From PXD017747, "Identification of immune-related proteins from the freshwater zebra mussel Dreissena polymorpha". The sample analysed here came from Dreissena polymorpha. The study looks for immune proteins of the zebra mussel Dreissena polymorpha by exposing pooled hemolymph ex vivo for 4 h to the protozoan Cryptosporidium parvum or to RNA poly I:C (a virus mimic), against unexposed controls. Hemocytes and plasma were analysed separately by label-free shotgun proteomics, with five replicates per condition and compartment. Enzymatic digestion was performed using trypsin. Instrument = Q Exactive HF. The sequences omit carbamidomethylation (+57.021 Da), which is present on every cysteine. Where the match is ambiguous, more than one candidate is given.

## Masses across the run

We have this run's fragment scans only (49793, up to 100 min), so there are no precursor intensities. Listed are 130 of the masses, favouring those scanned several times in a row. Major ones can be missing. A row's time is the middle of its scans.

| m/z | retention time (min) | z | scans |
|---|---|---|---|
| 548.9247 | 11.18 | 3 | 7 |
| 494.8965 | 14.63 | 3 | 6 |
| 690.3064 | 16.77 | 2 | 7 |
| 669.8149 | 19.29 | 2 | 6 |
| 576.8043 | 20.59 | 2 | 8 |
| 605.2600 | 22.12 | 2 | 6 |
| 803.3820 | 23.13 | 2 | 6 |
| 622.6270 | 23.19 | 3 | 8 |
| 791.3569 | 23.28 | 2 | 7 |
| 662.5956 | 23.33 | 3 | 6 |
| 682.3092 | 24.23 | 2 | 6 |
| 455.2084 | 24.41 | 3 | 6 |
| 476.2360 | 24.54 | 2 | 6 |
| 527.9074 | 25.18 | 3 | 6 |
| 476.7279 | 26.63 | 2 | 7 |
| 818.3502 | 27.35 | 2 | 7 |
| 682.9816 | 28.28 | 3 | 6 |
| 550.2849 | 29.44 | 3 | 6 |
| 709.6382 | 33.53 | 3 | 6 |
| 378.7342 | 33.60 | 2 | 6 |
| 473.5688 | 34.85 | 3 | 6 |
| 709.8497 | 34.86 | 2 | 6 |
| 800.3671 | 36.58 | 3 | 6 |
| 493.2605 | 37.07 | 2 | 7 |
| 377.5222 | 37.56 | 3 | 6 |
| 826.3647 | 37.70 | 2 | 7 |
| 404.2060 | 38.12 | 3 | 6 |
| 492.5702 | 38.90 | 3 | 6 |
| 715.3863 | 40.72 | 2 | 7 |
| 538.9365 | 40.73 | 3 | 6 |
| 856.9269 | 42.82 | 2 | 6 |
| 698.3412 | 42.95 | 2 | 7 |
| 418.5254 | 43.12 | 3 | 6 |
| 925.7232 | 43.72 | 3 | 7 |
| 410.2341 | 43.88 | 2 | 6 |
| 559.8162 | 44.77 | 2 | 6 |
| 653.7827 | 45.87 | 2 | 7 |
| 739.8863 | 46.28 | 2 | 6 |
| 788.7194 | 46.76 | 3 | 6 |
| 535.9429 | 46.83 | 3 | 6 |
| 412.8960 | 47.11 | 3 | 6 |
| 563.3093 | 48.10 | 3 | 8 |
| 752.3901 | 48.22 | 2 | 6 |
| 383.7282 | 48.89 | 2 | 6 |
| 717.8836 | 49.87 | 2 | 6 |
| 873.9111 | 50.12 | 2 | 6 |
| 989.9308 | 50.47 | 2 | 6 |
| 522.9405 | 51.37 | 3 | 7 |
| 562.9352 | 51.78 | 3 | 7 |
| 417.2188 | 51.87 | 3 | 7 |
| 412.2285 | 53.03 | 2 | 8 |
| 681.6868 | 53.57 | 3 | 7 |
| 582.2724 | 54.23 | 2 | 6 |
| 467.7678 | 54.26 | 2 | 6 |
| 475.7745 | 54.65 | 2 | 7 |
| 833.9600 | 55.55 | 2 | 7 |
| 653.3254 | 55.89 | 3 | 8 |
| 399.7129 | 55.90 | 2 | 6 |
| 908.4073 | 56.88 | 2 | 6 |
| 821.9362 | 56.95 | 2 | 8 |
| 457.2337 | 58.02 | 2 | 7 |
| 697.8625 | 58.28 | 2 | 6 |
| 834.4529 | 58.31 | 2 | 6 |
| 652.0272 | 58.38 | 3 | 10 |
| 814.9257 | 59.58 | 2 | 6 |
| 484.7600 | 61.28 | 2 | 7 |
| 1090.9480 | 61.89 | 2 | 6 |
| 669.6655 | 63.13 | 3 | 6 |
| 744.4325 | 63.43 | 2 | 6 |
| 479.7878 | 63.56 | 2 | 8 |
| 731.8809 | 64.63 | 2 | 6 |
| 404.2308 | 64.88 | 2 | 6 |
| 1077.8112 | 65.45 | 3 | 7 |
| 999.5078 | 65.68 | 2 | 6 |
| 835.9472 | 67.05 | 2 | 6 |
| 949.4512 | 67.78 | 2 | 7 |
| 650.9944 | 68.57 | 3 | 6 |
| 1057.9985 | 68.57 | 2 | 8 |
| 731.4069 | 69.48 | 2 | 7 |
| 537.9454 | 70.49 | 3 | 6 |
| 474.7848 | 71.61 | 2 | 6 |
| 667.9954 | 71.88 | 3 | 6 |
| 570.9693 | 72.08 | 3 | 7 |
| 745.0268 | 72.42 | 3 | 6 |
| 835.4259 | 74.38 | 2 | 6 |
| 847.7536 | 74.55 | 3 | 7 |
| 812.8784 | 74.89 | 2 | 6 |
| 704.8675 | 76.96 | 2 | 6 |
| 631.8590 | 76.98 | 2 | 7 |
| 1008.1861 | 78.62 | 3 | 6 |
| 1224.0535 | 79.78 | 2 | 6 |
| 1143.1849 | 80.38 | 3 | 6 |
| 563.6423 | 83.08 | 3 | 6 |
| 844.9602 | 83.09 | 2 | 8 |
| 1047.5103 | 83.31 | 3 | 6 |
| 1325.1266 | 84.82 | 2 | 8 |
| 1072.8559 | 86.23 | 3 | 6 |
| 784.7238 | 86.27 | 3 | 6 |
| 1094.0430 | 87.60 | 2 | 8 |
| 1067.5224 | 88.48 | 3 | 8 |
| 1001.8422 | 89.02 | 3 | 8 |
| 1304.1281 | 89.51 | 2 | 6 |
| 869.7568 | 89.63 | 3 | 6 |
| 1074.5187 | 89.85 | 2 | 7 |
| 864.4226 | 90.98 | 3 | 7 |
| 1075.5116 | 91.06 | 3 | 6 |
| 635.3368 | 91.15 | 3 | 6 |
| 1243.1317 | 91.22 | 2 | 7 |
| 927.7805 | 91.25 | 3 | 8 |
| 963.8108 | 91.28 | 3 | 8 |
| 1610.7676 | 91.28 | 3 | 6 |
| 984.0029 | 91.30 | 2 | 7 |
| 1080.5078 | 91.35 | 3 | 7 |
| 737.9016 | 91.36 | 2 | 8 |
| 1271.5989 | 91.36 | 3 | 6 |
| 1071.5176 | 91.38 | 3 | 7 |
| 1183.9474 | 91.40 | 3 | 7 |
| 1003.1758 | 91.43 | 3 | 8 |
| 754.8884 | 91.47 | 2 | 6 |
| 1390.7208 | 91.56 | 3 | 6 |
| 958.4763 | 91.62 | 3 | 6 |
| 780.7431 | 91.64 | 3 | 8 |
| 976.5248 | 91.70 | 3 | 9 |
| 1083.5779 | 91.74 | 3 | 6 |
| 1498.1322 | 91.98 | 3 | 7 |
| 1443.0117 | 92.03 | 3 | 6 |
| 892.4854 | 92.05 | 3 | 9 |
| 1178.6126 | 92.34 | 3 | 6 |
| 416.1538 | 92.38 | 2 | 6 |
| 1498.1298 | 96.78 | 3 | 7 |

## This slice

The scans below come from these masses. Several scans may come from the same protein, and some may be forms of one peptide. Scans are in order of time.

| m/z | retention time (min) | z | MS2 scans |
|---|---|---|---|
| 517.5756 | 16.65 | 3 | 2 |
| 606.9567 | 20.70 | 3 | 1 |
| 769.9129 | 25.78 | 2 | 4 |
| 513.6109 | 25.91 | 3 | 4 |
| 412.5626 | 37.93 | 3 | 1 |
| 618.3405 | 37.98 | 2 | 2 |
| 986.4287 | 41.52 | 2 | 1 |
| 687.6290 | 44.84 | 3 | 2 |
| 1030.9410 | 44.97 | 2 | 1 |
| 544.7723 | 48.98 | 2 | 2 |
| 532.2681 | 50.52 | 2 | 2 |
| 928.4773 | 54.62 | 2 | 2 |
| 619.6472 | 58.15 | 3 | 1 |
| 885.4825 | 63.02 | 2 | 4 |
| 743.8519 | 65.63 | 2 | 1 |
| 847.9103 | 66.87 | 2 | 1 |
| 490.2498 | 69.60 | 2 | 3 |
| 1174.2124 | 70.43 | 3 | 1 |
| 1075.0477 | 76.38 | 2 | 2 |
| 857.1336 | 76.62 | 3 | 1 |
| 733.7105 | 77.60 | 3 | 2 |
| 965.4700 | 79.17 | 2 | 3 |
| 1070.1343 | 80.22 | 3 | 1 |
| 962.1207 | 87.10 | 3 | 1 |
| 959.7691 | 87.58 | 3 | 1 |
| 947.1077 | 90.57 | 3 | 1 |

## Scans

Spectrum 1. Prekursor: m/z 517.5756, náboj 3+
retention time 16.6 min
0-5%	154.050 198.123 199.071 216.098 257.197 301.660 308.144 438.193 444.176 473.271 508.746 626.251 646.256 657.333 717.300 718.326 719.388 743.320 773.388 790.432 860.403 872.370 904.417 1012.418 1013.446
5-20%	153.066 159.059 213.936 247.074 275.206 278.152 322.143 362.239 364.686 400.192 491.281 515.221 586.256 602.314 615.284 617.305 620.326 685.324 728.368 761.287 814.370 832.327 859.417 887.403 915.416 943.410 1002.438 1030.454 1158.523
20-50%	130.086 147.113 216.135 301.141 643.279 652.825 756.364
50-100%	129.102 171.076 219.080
Call: DMAGRDDAVEESKK
Posterior probability: 99%
Annotated peaks: 129.102 [y1-18]; 130.086 [y1-17]; 147.113 [y1]; 219.080 [a2]; 247.074 [b2]; 257.197 [y2-18]; 275.206 [y2]; 301.660 [y5-18(2+)]; 362.239 [y3]; 400.192 [internal-AGRD]; 473.271 [y4-18]; 491.281 [y4]; 602.314 [y5-18]; 617.305 [y11(2+)]; 620.326 [y5]; 646.256 [b6]; 652.825 [y12(2+)]; 719.388 [y6]; 761.287 [b7]; 790.432 [y7]; 832.327 [b8]

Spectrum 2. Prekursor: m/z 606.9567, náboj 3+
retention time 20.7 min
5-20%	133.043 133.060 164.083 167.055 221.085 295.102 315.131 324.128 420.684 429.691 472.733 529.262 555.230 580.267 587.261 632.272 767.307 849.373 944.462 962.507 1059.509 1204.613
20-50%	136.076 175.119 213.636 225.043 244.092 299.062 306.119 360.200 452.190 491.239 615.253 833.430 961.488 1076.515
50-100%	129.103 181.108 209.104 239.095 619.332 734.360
Call: HADQYKDQVDKMNAR
Posterior probability: 99%
Annotated peaks: 136.076 [imm(Y)]; 175.119 [y1]; 181.108 [a2]; 209.104 [b2]; 244.092 [internal-DQ]; 306.119 [b3-18]; 315.131 [internal-ADQ]; 324.128 [b3]; 360.200 [y3]; 420.684 [b7-18(2+)]; 429.691 [b7(2+)]; 452.190 [b4]; 472.733 [y8-17(2+)]; 491.239 [y4]; 587.261 [a5]; 615.253 [b5]; 619.332 [y5]; 734.360 [y6]; 833.430 [y7]; 944.462 [y8-17]; 961.488 [y8]; 1076.515 [y9]; 1204.613 [y10]

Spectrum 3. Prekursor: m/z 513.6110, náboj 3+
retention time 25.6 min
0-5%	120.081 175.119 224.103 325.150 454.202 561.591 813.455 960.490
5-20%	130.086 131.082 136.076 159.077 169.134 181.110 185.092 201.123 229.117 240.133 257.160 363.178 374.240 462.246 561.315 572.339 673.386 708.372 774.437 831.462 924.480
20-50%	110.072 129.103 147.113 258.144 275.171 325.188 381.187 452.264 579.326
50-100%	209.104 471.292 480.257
Call: HATAVVEGTTTPVQK
Posterior probability: 99%
Annotated peaks: 110.072 [imm(H)]; 129.103 [y1-18]; 130.086 [y1-17]; 131.082 [internal-GT-28]; 147.113 [y1]; 159.077 [internal-GT]; 181.110 [a2]; 201.123 [internal-VE-28]; 209.104 [b2]; 229.117 [internal-VE]; 257.160 [y2-18]; 258.144 [y2-17]; 275.171 [y2]; 325.188 [internal-PVQ]; 363.178 [b4-18]; 374.240 [y3]; 381.187 [b4]; 452.264 [a5]; 462.246 [b5-18]; 471.292 [y4]; 480.257 [b5]; 561.315 [b6-18]; 572.339 [y5]; 579.326 [b6]; 673.386 [y6]; 708.372 [b7]; 774.437 [y7]; 813.455 [y8-18]; 831.462 [y8]; 960.490 [y9]

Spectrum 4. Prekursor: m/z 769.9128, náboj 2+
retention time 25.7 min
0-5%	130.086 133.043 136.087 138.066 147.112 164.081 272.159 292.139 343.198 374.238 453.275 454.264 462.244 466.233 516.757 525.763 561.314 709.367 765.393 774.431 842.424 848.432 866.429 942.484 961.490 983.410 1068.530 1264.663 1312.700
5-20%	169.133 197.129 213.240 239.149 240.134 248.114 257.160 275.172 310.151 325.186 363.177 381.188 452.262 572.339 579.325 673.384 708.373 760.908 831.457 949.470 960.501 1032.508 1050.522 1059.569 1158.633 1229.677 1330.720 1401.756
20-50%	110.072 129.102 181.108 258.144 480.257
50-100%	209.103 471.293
The same neutral mass as scan 3, in a different charge state and at about the same time. Recurring here: that scan's y2, y3, y4, y5, y6, y7, y8 and y9.
Call: HATAVVEGTTTPVQK
Posterior probability: 99%
Annotated peaks: 110.072 [imm(H)]; 129.102 [y1-18]; 130.086 [y1-17]; 147.112 [y1]; 169.133 [internal-PV-28]; 181.108 [a2]; 197.129 [internal-PV]; 209.103 [b2]; 257.160 [y2-18]; 258.144 [y2-17]; 272.159 [internal-TAV]; 275.172 [y2]; 292.139 [b3-18]; 310.151 [b3]; 325.186 [internal-PVQ]; 343.198 [internal-ATAV]; 363.177 [b4-18]; 374.238 [y3]; 381.188 [b4]; 452.262 [a5]; 454.264 [y4-17]; 462.244 [b5-18]; 471.293 [y4]; 480.257 [b5]; 525.763 [b11-18(2+)]; 561.314 [b6-18]; 572.339 [y5]; 579.325 [b6]; 673.384 [y6]; 708.373 [b7]; 760.908 [p-18(2+)]; 765.393 [b8]; 774.431 [y7]; 831.457 [y8]; 848.432 [b9-18]; 866.429 [b9]; 942.484 [y9-18]; 949.470 [b10-18]; 960.501 [y9]; 1050.522 [b11-18]; 1059.569 [y10]; 1068.530 [b11]; 1158.633 [y11]; 1229.677 [y12]; 1264.663 [b13]; 1312.700 [y13-18]; 1330.720 [y13]; 1401.756 [y14]

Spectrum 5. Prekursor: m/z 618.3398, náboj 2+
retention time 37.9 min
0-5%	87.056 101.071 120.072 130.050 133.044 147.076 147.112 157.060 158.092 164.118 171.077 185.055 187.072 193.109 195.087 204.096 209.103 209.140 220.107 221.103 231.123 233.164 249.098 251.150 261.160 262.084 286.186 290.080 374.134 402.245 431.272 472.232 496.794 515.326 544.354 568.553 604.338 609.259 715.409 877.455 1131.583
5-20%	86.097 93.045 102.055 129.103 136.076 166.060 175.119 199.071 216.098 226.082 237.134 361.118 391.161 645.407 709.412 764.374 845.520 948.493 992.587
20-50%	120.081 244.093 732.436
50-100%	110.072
Call: NEFISTIQKR
Posterior probability: 99%
Annotated peaks: 86.097 [imm(L/I)]; 87.056 [a1]; 101.071 [imm(Q)]; 102.055 [imm(E)]; 120.081 [imm(F)]; 158.092 [y1-17]; 175.119 [y1]; 216.098 [a2]; 226.082 [b2-18]; 233.164 [internal-FI-28]; 244.093 [b2]; 261.160 [internal-FI]; 286.186 [y2-17]; 374.134 [b3-17]; 391.161 [b3]; 431.272 [y3]; 496.794 [y8(2+)]; 544.354 [y4]; 645.407 [y5]; 715.409 [y6-17]; 732.436 [y6]; 845.520 [y7]; 992.587 [y8]

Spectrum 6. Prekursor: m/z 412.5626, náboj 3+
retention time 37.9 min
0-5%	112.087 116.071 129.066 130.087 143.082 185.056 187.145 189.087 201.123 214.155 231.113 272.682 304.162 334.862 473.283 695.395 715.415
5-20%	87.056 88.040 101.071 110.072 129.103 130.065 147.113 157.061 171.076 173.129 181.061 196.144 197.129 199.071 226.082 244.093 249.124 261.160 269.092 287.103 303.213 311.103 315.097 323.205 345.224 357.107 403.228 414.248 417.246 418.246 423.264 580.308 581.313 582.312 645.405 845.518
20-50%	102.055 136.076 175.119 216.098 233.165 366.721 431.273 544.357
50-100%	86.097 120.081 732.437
The same neutral mass as scan 5, at another charge and at about the same time. Recurring here: scan 5's b2, y1, y3, y4, y5, y6 and y7.
Call: NEFISTIQKR
Posterior probability: 99%
Annotated peaks: 86.097 [imm(L/I)]; 87.056 [a1]; 101.071 [imm(Q)]; 102.055 [imm(E)]; 112.087 [imm(R-17)]; 120.081 [imm(F)]; 171.076 [internal-ST-18]; 173.129 [internal-IS-28]; 175.119 [y1]; 189.087 [internal-ST]; 201.123 [internal-IS]; 216.098 [a2]; 226.082 [b2-18]; 233.165 [internal-FI-28]; 244.093 [b2]; 261.160 [internal-FI]; 272.682 [y4(2+)]; 303.213 [y2]; 323.205 [y5(2+)]; 366.721 [y6(2+)]; 414.248 [y3-17]; 423.264 [y7(2+)]; 431.273 [y3]; 544.357 [y4]; 645.405 [y5]; 715.415 [y6-17]; 732.437 [y6]; 845.518 [y7]

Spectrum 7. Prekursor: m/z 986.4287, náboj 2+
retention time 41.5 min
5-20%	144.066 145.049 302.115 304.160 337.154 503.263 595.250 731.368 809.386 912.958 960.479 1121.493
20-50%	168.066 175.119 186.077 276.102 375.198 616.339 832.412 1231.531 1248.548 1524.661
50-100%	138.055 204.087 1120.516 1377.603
Call: ATM[+15.9949]QFEQCQTDLQAER
Posterior probability: 99%
Annotated peaks: 175.119 [y1]; 276.102 [internal-M[+15.9949]Q]; 302.115 [b3-18]; 304.160 [y2]; 375.198 [y3]; 503.263 [y4]; 595.250 [b5]; 616.339 [y5]; 731.368 [y6]; 832.412 [y7]; 960.479 [y8]; 1120.516 [y9]; 1231.531 [y10-17]; 1248.548 [y10]; 1377.603 [y11]; 1524.661 [y12]

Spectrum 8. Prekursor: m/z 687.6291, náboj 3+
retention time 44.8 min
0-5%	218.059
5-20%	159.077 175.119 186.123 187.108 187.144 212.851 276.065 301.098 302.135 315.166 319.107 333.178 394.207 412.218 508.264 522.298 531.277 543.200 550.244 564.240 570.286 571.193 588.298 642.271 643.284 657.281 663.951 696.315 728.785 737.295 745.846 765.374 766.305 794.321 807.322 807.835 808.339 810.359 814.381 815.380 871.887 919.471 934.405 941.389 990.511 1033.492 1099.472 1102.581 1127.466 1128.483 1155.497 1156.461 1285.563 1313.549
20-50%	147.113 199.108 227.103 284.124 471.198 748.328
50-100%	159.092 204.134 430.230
Call: ASCDHVRDWWCGTPEGK
Posterior probability: 99%
Annotated peaks: 147.113 [y1]; 159.077 [b2]; 159.092 [imm(W)]; 186.123 [y2-18]; 187.108 [y2-17]; 199.108 [internal-TP]; 204.134 [y2]; 218.059 [internal-CG]; 227.103 [internal-PE]; 276.065 [internal-CD]; 284.124 [internal-PEG]; 301.098 [b3-18]; 315.166 [y3-18]; 319.107 [b3]; 333.178 [y3]; 412.218 [y4-18]; 430.230 [y4]; 471.198 [b8(2+)]; 508.264 [internal-DHVR]; 531.277 [y5]; 543.200 [a5]; 564.240 [b9(2+)]; 570.286 [y6-18]; 571.193 [b5]; 588.298 [y6]; 657.281 [b10(2+)]; 663.951 [y16(3+)]; 696.315 [y11(2+)]; 728.785 [b11-17(2+)]; 737.295 [b11(2+)]; 745.846 [y12(2+)]; 748.328 [y7]; 807.322 [b13-18(2+)]; 814.381 [y13(2+)]; 871.887 [y14(2+)]; 934.405 [y8]; 941.389 [b8]; 1099.472 [a9]; 1127.466 [b9]; 1313.549 [b10]

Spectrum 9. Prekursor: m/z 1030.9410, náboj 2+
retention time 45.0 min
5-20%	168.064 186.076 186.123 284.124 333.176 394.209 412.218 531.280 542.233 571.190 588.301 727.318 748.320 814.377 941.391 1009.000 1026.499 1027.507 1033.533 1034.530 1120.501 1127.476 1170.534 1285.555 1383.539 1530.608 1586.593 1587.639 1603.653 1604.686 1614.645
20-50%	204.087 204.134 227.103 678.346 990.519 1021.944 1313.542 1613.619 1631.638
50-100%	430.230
Same neutral mass as scan 8, at another charge and at about the same time. The peaks in common include that scan's b10, y2, y3, y4, y5, y6, y7 and y13(2+).
Call: ASCDHVRDWWCGTPEGK
Posterior probability: 99%
Annotated peaks: 186.123 [y2-18]; 204.134 [y2]; 227.103 [internal-PE]; 284.124 [internal-PEG]; 333.176 [y3]; 412.218 [y4-18]; 430.230 [y4]; 531.280 [y5]; 571.190 [b5]; 588.301 [y6]; 748.320 [y7]; 814.377 [y13(2+)]; 941.391 [b8]; 1021.944 [p-18(2+)]; 1120.501 [y9]; 1127.476 [b9]; 1285.555 [a10]; 1313.542 [b10]; 1530.608 [b12]; 1603.653 [a13]; 1613.619 [b13-18]; 1614.645 [b13-17]; 1631.638 [b13]

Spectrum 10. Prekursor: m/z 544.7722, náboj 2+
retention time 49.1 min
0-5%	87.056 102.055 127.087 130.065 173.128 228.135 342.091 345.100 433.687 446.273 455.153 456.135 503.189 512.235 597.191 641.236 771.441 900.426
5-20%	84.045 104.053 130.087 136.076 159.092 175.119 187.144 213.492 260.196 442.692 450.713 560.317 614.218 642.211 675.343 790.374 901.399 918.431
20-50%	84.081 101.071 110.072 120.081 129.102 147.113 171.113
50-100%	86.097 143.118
Call: AVQDDNWLK
Posterior probability: 99%
Annotated peaks: 84.045 [imm(Q-17)]; 84.081 [imm(K-17)]; 86.097 [imm(L/I)]; 87.056 [imm(N)]; 101.071 [imm(Q)]; 129.102 [y1-18]; 130.087 [y1-17]; 143.118 [a2]; 147.113 [y1]; 159.092 [imm(W)]; 171.113 [b2]; 228.135 [internal-VQ]; 260.196 [y2]; 446.273 [y3]; 450.713 [y7-18(2+)]; 560.317 [y4]; 675.343 [y5]; 790.374 [y6]; 900.426 [y7-18]; 901.399 [y7-17]; 918.431 [y7]

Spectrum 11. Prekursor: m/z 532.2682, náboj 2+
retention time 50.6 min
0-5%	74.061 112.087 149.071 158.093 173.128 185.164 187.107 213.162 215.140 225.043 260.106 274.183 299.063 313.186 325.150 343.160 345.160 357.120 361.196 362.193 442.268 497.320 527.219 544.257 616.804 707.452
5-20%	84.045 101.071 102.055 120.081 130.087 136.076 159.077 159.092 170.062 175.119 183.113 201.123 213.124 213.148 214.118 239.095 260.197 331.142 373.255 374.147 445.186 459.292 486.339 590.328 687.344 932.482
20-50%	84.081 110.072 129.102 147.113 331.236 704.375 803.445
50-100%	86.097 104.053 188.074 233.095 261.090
Call: MEVNMQALK
Posterior probability: 99%
Annotated peaks: 84.045 [imm(E-18)]; 84.081 [imm(K-17)]; 86.097 [imm(L/I)]; 101.071 [imm(Q)]; 102.055 [imm(E)]; 104.053 [imm(M)]; 129.102 [y1-18]; 130.087 [y1-17]; 147.113 [y1]; 214.118 [internal-VN]; 233.095 [a2]; 260.106 [internal-MQ]; 260.197 [y2]; 261.090 [b2]; 313.186 [internal-QAL]; 325.150 [internal-EVN-18]; 331.142 [internal-MQA]; 331.236 [y3]; 343.160 [internal-EVN]; 345.160 [internal-VNM]; 374.147 [internal-NMQ]; 442.268 [y4-17]; 445.186 [internal-NMQA]; 459.292 [y4]; 590.328 [y5]; 687.344 [y6-17]; 704.375 [y6]; 803.445 [y7]; 932.482 [y8]

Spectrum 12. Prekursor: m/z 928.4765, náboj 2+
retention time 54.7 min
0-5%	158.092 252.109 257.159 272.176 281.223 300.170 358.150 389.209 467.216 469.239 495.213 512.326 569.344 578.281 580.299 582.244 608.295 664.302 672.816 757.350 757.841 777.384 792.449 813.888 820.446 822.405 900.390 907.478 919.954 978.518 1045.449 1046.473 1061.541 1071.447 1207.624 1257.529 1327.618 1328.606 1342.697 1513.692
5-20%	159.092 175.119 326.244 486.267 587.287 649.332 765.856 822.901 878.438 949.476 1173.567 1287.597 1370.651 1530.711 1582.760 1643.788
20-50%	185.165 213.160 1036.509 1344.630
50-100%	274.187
Call: VIIWGNHSATQYPDVR
Posterior probability: 99%
Annotated peaks: 158.092 [y1-17]; 159.092 [imm(W)]; 175.119 [y1]; 185.165 [a2]; 213.160 [b2]; 252.109 [internal-NH]; 257.159 [y2-17]; 272.176 [internal-IW-28]; 274.187 [y2]; 300.170 [internal-IW]; 326.244 [b3]; 358.150 [internal-WGN]; 469.239 [y4-17]; 486.267 [y4]; 495.213 [internal-WGNH]; 512.326 [b4]; 569.344 [b5]; 578.281 [y10-18(2+)]; 587.287 [y10(2+)]; 649.332 [y5]; 664.302 [y12-17(2+)]; 672.816 [y12(2+)]; 757.350 [y13-17(2+)]; 765.856 [y13(2+)]; 777.384 [y6]; 792.449 [a7]; 813.888 [y14-17(2+)]; 820.446 [b7]; 822.405 [y14(2+)]; 822.901 [y14(2+) isotope]; 878.438 [y7]; 907.478 [b8]; 919.954 [p-17(2+)]; 949.476 [y8]; 978.518 [b9]; 1036.509 [y9]; 1061.541 [b10-18]; 1173.567 [y10]; 1207.624 [b11]; 1287.597 [y11]; 1344.630 [y12]; 1513.692 [y13-17]; 1530.711 [y13]; 1582.760 [b14]; 1643.788 [y14]

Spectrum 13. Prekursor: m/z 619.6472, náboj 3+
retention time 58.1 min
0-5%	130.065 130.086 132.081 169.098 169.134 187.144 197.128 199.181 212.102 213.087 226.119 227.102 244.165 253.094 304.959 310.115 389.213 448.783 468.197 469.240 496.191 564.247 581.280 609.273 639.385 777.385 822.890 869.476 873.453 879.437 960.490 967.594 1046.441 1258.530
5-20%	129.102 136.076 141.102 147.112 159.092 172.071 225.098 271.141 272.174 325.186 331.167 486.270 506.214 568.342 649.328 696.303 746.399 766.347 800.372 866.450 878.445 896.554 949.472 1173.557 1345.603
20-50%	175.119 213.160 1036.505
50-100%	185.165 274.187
Relative to scan 12, this peptide measures about 0.98 Da heavier. Shared peaks include scan 12's y2, y4, y5, y6, y7, y8, y9 and y10. Shifted by that mass, divided by the ion's charge: scan 12's y12 to 1345.603, y13(2+) to 766.347, y14(2+) to 822.890.
Call: VIIWGN[+0.9840]HSATQYPDVR
Posterior probability: 95%
Annotated peaks: 136.076 [imm(Y)]; 159.092 [imm(W)]; 175.119 [y1]; 185.165 [a2]; 213.087 [internal-PD]; 213.160 [b2]; 225.098 [internal-HS]; 253.094 [internal-N[+0.9840]H]; 274.187 [y2]; 310.115 [internal-GN[+0.9840]H]; 389.213 [y3]; 469.240 [y4-17]; 486.270 [y4]; 496.191 [internal-WGN[+0.9840]H]; 649.328 [y5]; 766.347 [y13(2+)]; 777.385 [y6]; 822.890 [y14(2+)]; 878.445 [y7]; 879.437 [y15(2+)]; 949.472 [y8]; 1036.505 [y9]; 1173.557 [y10]; 1345.603 [y12]

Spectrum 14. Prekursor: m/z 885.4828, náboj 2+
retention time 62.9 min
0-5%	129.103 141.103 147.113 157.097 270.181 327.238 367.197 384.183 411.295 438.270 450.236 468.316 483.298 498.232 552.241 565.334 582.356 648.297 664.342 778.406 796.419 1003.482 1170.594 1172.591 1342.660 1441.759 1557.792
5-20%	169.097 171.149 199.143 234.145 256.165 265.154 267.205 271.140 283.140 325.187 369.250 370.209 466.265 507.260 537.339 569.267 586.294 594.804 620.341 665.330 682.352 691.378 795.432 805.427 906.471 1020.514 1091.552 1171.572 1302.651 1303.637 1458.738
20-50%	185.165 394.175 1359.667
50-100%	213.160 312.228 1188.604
Call: VIVVGNPANTNALICSK
Posterior probability: 99%
Annotated peaks: 129.103 [y1-18]; 141.103 [internal-PA-28]; 147.113 [y1]; 157.097 [internal-VG]; 169.097 [internal-PA]; 171.149 [internal-VV-28]; 185.165 [a2]; 199.143 [internal-VV]; 213.160 [b2]; 234.145 [y2]; 256.165 [internal-VVG]; 271.140 [internal-VGN]; 283.140 [internal-NPA]; 312.228 [b3]; 369.250 [internal-IVVG]; 370.209 [internal-VVGN]; 394.175 [y3]; 411.295 [b4]; 468.316 [b5]; 498.232 [internal-PANTN]; 507.260 [y4]; 565.334 [b6-17]; 569.267 [internal-PANTNA]; 582.356 [b6]; 586.294 [y11-17(2+)]; 594.804 [y11(2+)]; 620.341 [y5]; 691.378 [y6]; 805.427 [y7]; 906.471 [y8]; 1003.482 [y9-17]; 1020.514 [y9]; 1091.552 [y10]; 1170.594 [y11-18]; 1171.572 [y11-17]; 1188.604 [y11]; 1302.651 [y12]; 1359.667 [y13]; 1458.738 [y14]; 1557.792 [y15]

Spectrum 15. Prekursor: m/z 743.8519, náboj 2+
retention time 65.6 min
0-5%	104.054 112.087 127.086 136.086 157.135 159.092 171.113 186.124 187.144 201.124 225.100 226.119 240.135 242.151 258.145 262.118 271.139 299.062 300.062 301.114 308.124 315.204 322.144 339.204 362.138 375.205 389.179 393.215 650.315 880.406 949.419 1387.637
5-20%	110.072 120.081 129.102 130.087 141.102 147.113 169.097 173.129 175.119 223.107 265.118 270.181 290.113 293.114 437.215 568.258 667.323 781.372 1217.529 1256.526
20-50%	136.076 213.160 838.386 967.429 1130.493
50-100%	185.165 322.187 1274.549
Call: VIGSYEGNVMDFR
Posterior probability: 99%
Annotated peaks: 104.054 [imm(M)]; 112.087 [imm(R-17)]; 120.081 [imm(F)]; 136.076 [imm(Y)]; 171.113 [internal-IG]; 175.119 [y1]; 185.165 [a2]; 213.160 [b2]; 240.135 [internal-IGS-18]; 258.145 [internal-IGS]; 265.118 [internal-YE-28]; 270.181 [b3]; 271.139 [internal-GNV]; 290.113 [internal-GSY-18]; 293.114 [internal-YE]; 301.114 [internal-EGN]; 308.124 [internal-GSY]; 322.187 [y2]; 339.204 [b4-18]; 437.215 [y3]; 568.258 [y4]; 667.323 [y5]; 781.372 [y6]; 838.386 [y7]; 949.419 [y8-18]; 967.429 [y8]; 1130.493 [y9]; 1217.529 [y10]; 1256.526 [y11-18]; 1274.549 [y11]; 1387.637 [y12]

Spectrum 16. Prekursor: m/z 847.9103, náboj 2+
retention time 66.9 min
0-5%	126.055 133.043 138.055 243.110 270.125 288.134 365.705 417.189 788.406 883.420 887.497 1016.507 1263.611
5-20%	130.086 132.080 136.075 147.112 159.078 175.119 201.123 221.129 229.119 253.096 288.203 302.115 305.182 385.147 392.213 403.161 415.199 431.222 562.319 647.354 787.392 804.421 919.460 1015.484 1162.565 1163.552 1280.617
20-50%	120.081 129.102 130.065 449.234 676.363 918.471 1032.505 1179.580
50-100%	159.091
Call: IDWTFNNQNLGSGTK
Posterior probability: 99%
Annotated peaks: 120.081 [imm(F)]; 129.102 [y1-18]; 130.086 [y1-17]; 147.112 [y1]; 159.078 [internal-GT]; 159.091 [imm(W)]; 201.123 [a2]; 229.119 [b2]; 243.110 [internal-NQ]; 270.125 [internal-WT-18]; 288.134 [internal-WT]; 302.115 [internal-DW]; 305.182 [y3]; 392.213 [y4]; 403.161 [internal-DWT]; 415.199 [b3]; 431.222 [y5-18]; 449.234 [y5]; 562.319 [y6]; 676.363 [y7]; 787.392 [y8-17]; 804.421 [y8]; 918.471 [y9]; 1015.484 [y10-17]; 1032.505 [y10]; 1179.580 [y11]; 1263.611 [y12-17]; 1280.617 [y12]

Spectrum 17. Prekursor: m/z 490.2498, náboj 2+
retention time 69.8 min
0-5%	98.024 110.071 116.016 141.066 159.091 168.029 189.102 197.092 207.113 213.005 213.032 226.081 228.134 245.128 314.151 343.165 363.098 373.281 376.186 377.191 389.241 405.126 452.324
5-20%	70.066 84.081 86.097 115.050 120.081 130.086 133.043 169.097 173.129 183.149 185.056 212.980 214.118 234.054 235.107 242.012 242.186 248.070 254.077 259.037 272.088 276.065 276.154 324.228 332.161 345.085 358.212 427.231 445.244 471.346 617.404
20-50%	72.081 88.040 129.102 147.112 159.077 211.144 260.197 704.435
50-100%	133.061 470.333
Call: DCSFPLLK
Posterior probability: 99%
Annotated peaks: 70.066 [imm(P)]; 84.081 [imm(K-17)]; 86.097 [imm(L/I)]; 88.040 [a1]; 120.081 [imm(F)]; 129.102 [y1-18]; 130.086 [y1-17]; 133.043 [imm(C(cam))]; 147.112 [y1]; 242.186 [y2-18]; 248.070 [a2]; 260.197 [y2]; 276.065 [b2]; 314.151 [internal-SFP-18]; 324.228 [internal-PLL]; 332.161 [internal-SFP]; 345.085 [b3-18]; 358.212 [internal-FPL]; 363.098 [b3]; 373.281 [y3]; 445.244 [internal-SFPL]; 452.324 [y4-18]; 470.333 [y4]; 617.404 [y5]; 704.435 [y6]

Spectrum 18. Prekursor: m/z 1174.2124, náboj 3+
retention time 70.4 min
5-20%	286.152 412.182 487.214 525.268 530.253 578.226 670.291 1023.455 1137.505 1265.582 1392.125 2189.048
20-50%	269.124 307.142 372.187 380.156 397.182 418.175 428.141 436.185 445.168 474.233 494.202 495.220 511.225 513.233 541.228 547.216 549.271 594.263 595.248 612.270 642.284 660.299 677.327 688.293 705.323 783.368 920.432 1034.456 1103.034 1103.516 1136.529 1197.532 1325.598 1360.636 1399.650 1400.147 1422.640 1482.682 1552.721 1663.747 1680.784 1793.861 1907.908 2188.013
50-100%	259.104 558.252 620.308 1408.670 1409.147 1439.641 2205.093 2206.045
Call: ADSGNLFPGNQNTPAENIQLNQYNHYALECK
Posterior probability: 99%
Annotated peaks: 259.104 [internal-SGN]; 269.124 [internal-PGN]; 307.142 [y2]; 372.187 [internal-SGNL]; 397.182 [internal-PGNQ]; 412.182 [internal-PAEN]; 418.175 [y3-18]; 428.141 [b5-17]; 436.185 [y3]; 445.168 [b5]; 511.225 [internal-PGNQN]; 525.268 [internal-PAENI]; 541.228 [b6-17]; 549.271 [y4]; 558.252 [b6]; 612.270 [internal-PGNQNT]; 620.308 [y5]; 677.327 [a7]; 688.293 [b7-17]; 705.323 [b7]; 783.368 [y6]; 920.432 [y7]; 1103.034 [y18(2+)]; 1197.532 [y9]; 1265.582 [y21-18(2+)]; 1325.598 [y10]; 1360.636 [b25-18(2+)]; 1399.650 [y24-18(2+)]; 1400.147 [y24-17(2+)]; 1408.670 [y24(2+)]; 1439.641 [y11]; 1552.721 [y12]; 1663.747 [y13-17]; 1680.784 [y13]; 1793.861 [y14]; 1907.908 [y15]; 2188.013 [y18-17]

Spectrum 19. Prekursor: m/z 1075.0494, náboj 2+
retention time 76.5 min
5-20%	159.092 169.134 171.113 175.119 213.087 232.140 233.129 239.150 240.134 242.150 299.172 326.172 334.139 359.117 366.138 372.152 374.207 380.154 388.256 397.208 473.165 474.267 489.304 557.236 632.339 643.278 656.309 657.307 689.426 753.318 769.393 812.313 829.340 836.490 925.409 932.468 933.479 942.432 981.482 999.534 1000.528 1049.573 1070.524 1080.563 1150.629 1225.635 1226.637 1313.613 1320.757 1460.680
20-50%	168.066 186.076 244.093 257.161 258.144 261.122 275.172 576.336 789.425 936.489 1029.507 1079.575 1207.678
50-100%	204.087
Relative to scan 10, this peptide measures about 1060.55 Da heavier. Shared peaks include scan 10's b2. Moved by the same mass: scan 10's y1 to 1207.678 (y10 here), y2 to 1320.757 (y11 here).
Call: AVQDDNWLKNEFISTIQK
Posterior probability: 99%
Annotated peaks: 159.092 [imm(W)]; 171.113 [b2]; 257.161 [y2-18]; 258.144 [y2-17]; 275.172 [y2]; 299.172 [b3]; 388.256 [y3]; 473.165 [internal-QDDN]; 489.304 [y4]; 576.336 [y5]; 657.307 [b11(2+)]; 689.426 [y6]; 812.313 [b7-17]; 829.340 [b7]; 836.490 [y7]; 925.409 [b8-17]; 942.432 [b8]; 981.482 [y16-17(2+)]; 1070.524 [b9]; 1079.575 [y9]; 1207.678 [y10]; 1313.613 [b11]; 1320.757 [y11]; 1460.680 [b12]

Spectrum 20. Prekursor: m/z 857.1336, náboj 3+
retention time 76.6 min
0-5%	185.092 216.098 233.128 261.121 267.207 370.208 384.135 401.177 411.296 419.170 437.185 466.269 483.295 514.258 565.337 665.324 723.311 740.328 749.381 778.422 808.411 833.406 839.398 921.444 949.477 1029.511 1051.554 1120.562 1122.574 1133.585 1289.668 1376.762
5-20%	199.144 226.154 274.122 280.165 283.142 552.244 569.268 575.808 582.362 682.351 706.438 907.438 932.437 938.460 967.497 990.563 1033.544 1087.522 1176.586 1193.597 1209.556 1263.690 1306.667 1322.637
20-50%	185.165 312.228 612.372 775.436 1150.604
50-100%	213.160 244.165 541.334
Call: none found

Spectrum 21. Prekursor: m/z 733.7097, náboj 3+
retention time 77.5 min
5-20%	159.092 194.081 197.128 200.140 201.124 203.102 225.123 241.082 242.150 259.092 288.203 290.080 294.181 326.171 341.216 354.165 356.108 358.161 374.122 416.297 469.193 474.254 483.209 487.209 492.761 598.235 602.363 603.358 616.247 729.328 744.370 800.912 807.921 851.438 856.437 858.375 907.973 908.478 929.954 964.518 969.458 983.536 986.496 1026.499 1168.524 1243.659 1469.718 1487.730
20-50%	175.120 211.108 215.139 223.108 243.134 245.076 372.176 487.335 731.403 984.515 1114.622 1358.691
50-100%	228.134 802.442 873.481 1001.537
Call: VQIEELEDELQAAEDAKLR
Posterior probability: 99%
Annotated peaks: 175.120 [y1]; 200.140 [a2]; 211.108 [b2-17]; 215.139 [internal-IE-28]; 225.123 [internal-IE-18]; 228.134 [b2]; 241.082 [internal-EE-18]; 242.150 [internal-QI]; 243.134 [internal-IE]; 245.076 [internal-ED]; 259.092 [internal-EE]; 288.203 [y2]; 341.216 [b3]; 354.165 [internal-IEE-18]; 356.108 [internal-EDE-18]; 358.161 [internal-LED]; 372.176 [internal-IEE]; 374.122 [internal-EDE]; 416.297 [y3]; 487.335 [y4]; 492.761 [y9-17(2+)]; 602.363 [y5]; 731.403 [y6]; 744.370 [y13(2+)]; 800.912 [y14(2+)]; 802.442 [y7]; 873.481 [y8]; 929.954 [y16(2+)]; 983.536 [y9-18]; 984.515 [y9-17]; 986.496 [y17(2+)]; 1001.537 [y9]; 1114.622 [y10]; 1243.659 [y11]; 1358.691 [y12]; 1469.718 [y13-18]; 1487.730 [y13]

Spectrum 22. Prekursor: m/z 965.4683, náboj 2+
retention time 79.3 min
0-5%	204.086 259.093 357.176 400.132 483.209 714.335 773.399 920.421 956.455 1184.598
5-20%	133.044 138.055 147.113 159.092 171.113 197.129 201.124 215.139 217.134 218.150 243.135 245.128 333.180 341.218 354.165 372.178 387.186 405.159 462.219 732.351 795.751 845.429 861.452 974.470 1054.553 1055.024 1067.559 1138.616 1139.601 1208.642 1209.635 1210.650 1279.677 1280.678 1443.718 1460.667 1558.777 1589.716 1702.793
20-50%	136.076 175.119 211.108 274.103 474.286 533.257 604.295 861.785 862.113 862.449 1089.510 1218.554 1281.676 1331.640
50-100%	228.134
Compared with scan 21, this peptide measures about 269.19 Da lighter. The peaks in common include that scan's b2 and b3. Moved by the same mass: scan 21's y3 to 147.113 (y1 here), y4 to 218.150 (y2 here), y5 to 333.180 (y3 here), y6 to 462.219 (y4 here), y7 to 533.257 (y5 here).
Call: VQIEELEDELQAAEDAK
Posterior probability: 99%
Annotated peaks: 147.113 [y1]; 201.124 [y2-17]; 211.108 [b2-17]; 215.139 [internal-IE-28]; 218.150 [y2]; 228.134 [b2]; 243.135 [internal-IE]; 259.093 [internal-EE]; 333.180 [y3]; 341.218 [b3]; 354.165 [internal-IEE-18]; 372.178 [internal-IEE]; 462.219 [y4]; 533.257 [y5]; 604.295 [y6]; 714.335 [y7-18]; 732.351 [y7]; 845.429 [y8]; 956.455 [b8]; 974.470 [y9]; 1089.510 [y10]; 1218.554 [y11]; 1331.640 [y12]; 1460.667 [y13]; 1589.716 [y14]; 1702.793 [y15]

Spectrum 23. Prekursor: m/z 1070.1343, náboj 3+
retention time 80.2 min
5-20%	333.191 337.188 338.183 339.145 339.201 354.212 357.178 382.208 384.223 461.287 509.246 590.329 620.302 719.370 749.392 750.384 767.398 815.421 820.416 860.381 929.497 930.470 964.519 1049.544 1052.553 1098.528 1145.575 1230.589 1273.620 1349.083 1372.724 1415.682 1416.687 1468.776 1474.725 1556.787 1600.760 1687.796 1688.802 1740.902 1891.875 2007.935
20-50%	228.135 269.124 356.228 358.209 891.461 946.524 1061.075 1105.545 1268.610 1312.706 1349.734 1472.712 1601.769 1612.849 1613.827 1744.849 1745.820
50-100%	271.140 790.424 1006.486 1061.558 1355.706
Call: GVNIEGEDDSWDFGSGAGFYVDATEEKWK
Posterior probability: 99%
Annotated peaks: 271.140 [b3]; 333.191 [y2]; 356.228 [a4]; 357.178 [internal-NIE]; 384.223 [b4]; 461.287 [y3]; 590.329 [y4]; 719.370 [y5]; 820.416 [y6]; 891.461 [y7]; 1006.486 [y8]; 1105.545 [y9]; 1268.610 [y10]; 1415.682 [y11]; 1416.687 [y11 isotope]; 1472.712 [y12]; 1600.760 [y14]; 1601.769 [y14 isotope]; 1687.796 [y15]; 1688.802 [y15 isotope]; 1891.875 [y17]

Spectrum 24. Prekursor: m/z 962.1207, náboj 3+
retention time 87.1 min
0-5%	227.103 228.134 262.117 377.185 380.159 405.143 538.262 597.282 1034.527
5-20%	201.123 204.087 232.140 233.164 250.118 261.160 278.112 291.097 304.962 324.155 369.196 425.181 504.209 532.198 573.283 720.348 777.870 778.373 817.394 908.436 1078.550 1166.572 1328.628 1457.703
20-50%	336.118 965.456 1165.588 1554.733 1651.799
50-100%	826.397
Call: DGYVNYFLFNPPEYSIGSTFGFHGR
Posterior probability: 99%
Annotated peaks: 201.123 [internal-SI]; 227.103 [internal-PE]; 232.140 [y2]; 233.164 [internal-FL-28]; 250.118 [internal-NY-28]; 261.160 [internal-FL]; 262.117 [internal-FN]; 278.112 [internal-NY]; 324.155 [internal-PPE]; 336.118 [b3]; 369.196 [y3]; 377.185 [internal-YVN]; 425.181 [internal-NYF]; 532.198 [b5-17]; 538.262 [internal-NYFL]; 573.283 [y5]; 720.348 [y6]; 777.870 [y14(2+)]; 817.394 [y15-18(2+)]; 826.397 [y15(2+)]; 908.436 [y8]; 965.456 [y9]; 1078.550 [y10]; 1165.588 [y11]; 1328.628 [y12]; 1457.703 [y13]; 1554.733 [y14]; 1651.799 [y15]

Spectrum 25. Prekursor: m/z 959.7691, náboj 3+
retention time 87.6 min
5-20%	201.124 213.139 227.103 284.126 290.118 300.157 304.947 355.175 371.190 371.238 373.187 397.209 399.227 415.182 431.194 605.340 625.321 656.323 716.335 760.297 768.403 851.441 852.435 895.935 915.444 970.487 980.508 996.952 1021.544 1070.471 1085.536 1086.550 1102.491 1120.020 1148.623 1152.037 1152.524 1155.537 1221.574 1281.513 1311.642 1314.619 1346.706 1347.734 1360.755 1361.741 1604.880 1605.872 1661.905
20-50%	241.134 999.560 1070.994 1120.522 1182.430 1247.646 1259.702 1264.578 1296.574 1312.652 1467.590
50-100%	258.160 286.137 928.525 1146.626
Call: WVSMAVFSDGSYDVPEGLM[+15.9949]YSFPVR, carrying a sodium ion in place of a proton (+21.982 Da) at an undetermined site
Posterior probability: 40%
Other contenders: something unlisted - 60%
Annotated peaks: 258.160 [a2]; 284.126 [internal-PEG]; 290.118 [internal-SMA]; 300.157 [internal-EGL]; 355.175 [b3-18]; 371.238 [y3]; 373.187 [b3]; 397.209 [internal-PEGL]; 605.340 [y5]; 656.323 [y11(2+)]; 768.403 [y6]; 851.441 [y7-64]; 915.444 [y7]; 1021.544 [y9-64]; 1085.536 [y9]; 1102.491 [y19(2+)]; 1247.646 [y11-64]; 1264.578 [y23-64(2+)]; 1296.574 [y23(2+)]; 1311.642 [y11]; 1312.652 [y11 isotope]; 1346.706 [y12-64]; 1467.590 [b13]

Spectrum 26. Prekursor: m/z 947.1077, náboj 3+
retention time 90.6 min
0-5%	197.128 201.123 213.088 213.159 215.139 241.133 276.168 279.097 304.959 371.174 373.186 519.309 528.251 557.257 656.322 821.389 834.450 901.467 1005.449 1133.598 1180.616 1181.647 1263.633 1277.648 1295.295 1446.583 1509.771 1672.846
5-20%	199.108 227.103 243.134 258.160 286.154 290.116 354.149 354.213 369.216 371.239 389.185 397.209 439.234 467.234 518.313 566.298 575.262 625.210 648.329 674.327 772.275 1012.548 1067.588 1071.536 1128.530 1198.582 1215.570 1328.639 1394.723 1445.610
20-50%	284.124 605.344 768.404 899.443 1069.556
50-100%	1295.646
Call: WVSMAVFSDGSYDVPEGLMYSFPVR
Posterior probability: 99%
Annotated peaks: 197.128 [internal-VP]; 199.108 [internal-PE-28]; 227.103 [internal-PE]; 258.160 [a2]; 279.097 [internal-YD]; 284.124 [internal-PEG]; 286.154 [b2]; 290.116 [internal-SMA]; 354.213 [y3-17]; 371.239 [y3]; 373.186 [b3]; 389.185 [internal-VSMA]; 397.209 [internal-PEGL]; 518.313 [y4]; 528.251 [internal-PEGLM]; 557.257 [b5-18]; 575.262 [b5]; 605.344 [y5]; 648.329 [y11(2+)]; 656.322 [b6-18]; 674.327 [b6]; 768.404 [y6]; 821.389 [b7]; 899.443 [y7]; 1005.449 [b9-18]; 1012.548 [y8]; 1069.556 [y9]; 1198.582 [y10]; 1277.648 [y11-18]; 1295.646 [y11]; 1394.723 [y12]; 1445.610 [b13]

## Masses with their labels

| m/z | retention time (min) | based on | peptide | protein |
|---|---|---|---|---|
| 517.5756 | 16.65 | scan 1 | DMAGRDDAVEESKK | Myosin motor domain-containing protein (A0A9D4RDQ0) |
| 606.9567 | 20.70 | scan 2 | HADQYKDQVDKMNAR | Myosin motor domain-containing protein (A0A9D4RDQ0) |
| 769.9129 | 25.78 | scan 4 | HATAVVEGTTTPVQK | Malate dehydrogenase (A0A9D4KTC6) |
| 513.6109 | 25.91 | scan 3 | HATAVVEGTTTPVQK | Malate dehydrogenase (A0A9D4KTC6) |
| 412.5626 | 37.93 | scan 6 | NEFISTIQKR | Malate dehydrogenase (A0A9D4KTC6) |
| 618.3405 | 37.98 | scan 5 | NEFISTIQKR | Malate dehydrogenase (A0A9D4KTC6) |
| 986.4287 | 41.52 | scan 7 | ATM[+15.9949]QFEQCQTDLQAER | Myosin motor domain-containing protein (A0A9D4RDQ0) |
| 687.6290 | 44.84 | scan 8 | ASCDHVRDWWCGTPEGK | Malate dehydrogenase (A0A9D4KTC6) |
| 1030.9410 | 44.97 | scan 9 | ASCDHVRDWWCGTPEGK | Malate dehydrogenase (A0A9D4KTC6) |
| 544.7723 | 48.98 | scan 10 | AVQDDNWLK | Malate dehydrogenase (A0A9D4KTC6) |
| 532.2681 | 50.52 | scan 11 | MEVNMQALK | Myosin motor domain-containing protein (A0A9D4RDQ0) |
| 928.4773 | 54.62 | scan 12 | VIIWGNHSATQYPDVR | Malate dehydrogenase (A0A9D4KTC6) |
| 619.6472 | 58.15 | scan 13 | VIIWGN[+0.9840]HSATQYPDVR | Malate dehydrogenase (A0A9D4KTC6) |
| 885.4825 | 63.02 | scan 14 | VIVVGNPANTNALICSK | Malate dehydrogenase (A0A9D4KTC6) |
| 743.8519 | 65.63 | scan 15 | VIGSYEGNVMDFR | Laminin G domain-containing protein (A0A9D4CDQ0) |
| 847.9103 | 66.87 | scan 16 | IDWTFNNQNLGSGTK | Ig-like domain-containing protein (A0A9D3Z289) |
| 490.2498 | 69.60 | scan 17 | DCSFPLLK | Malate dehydrogenase (A0A9D4KTC6) |
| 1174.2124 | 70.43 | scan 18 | ADSGNLFPGNQNTPAENIQLNQYNHYALECK | Ig-like domain-containing protein (A0A9D3Z289) |
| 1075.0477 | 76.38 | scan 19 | AVQDDNWLKNEFISTIQK | Malate dehydrogenase (A0A9D4KTC6) |
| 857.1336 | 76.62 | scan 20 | not assigned | - |
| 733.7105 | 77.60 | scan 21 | VQIEELEDELQAAEDAKLR | Myosin motor domain-containing protein (A0A9D4RDQ0) |
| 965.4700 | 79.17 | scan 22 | VQIEELEDELQAAEDAK | Myosin motor domain-containing protein (A0A9D4RDQ0) |
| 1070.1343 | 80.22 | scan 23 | GVNIEGEDDSWDFGSGAGFYVDATEEKWK | S-formylglutathione hydrolase (A0A9D4JJM2) |
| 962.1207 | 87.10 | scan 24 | DGYVNYFLFNPPEYSIGSTFGFHGR | Laminin G domain-containing protein (A0A9D4CDQ0) |
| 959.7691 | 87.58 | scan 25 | WVSMAVFSDGSYDVPEGLM[+15.9949]YSFPVR with a sodium ion in place of a proton (+21.982 Da) (unlocalised) (only a guess) | Malate dehydrogenase (A0A9D4KTC6), if the peptide is right |
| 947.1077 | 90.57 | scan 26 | WVSMAVFSDGSYDVPEGLMYSFPVR | Malate dehydrogenase (A0A9D4KTC6) |

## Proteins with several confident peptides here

- Scans 1, 2, 7, 11, 21 and 22: 6 peptides of Myosin motor domain-containing protein (DPMN_026642, A0A9D4RDQ0). These scans cover residues 1439-1466, 1472-1485, 1655-1670 and 1757-1771 of its 1856 residues.
- Scans 3, 4, 5, 6, 8, 9, 10, 12, 13, 14, 17, 19 and 26: 9 peptides of Malate dehydrogenase (DPMN_087807, A0A9D4KTC6). These scans cover residues 59-66, 126-142, 181-230 and 249-290 of its 333 residues. Scan 25 may belong here too.
- Scans 15 and 24: 2 peptides of Laminin G domain-containing protein (DPMN_064740, A0A9D4CDQ0). These scans cover residues 69-93 and 169-181 of its 211 residues.
- Scans 16 and 18: 2 peptides of Ig-like domain-containing protein (DPMN_071256, A0A9D3Z289). These scans cover residues 118-148 and 271-285 of its 805 residues.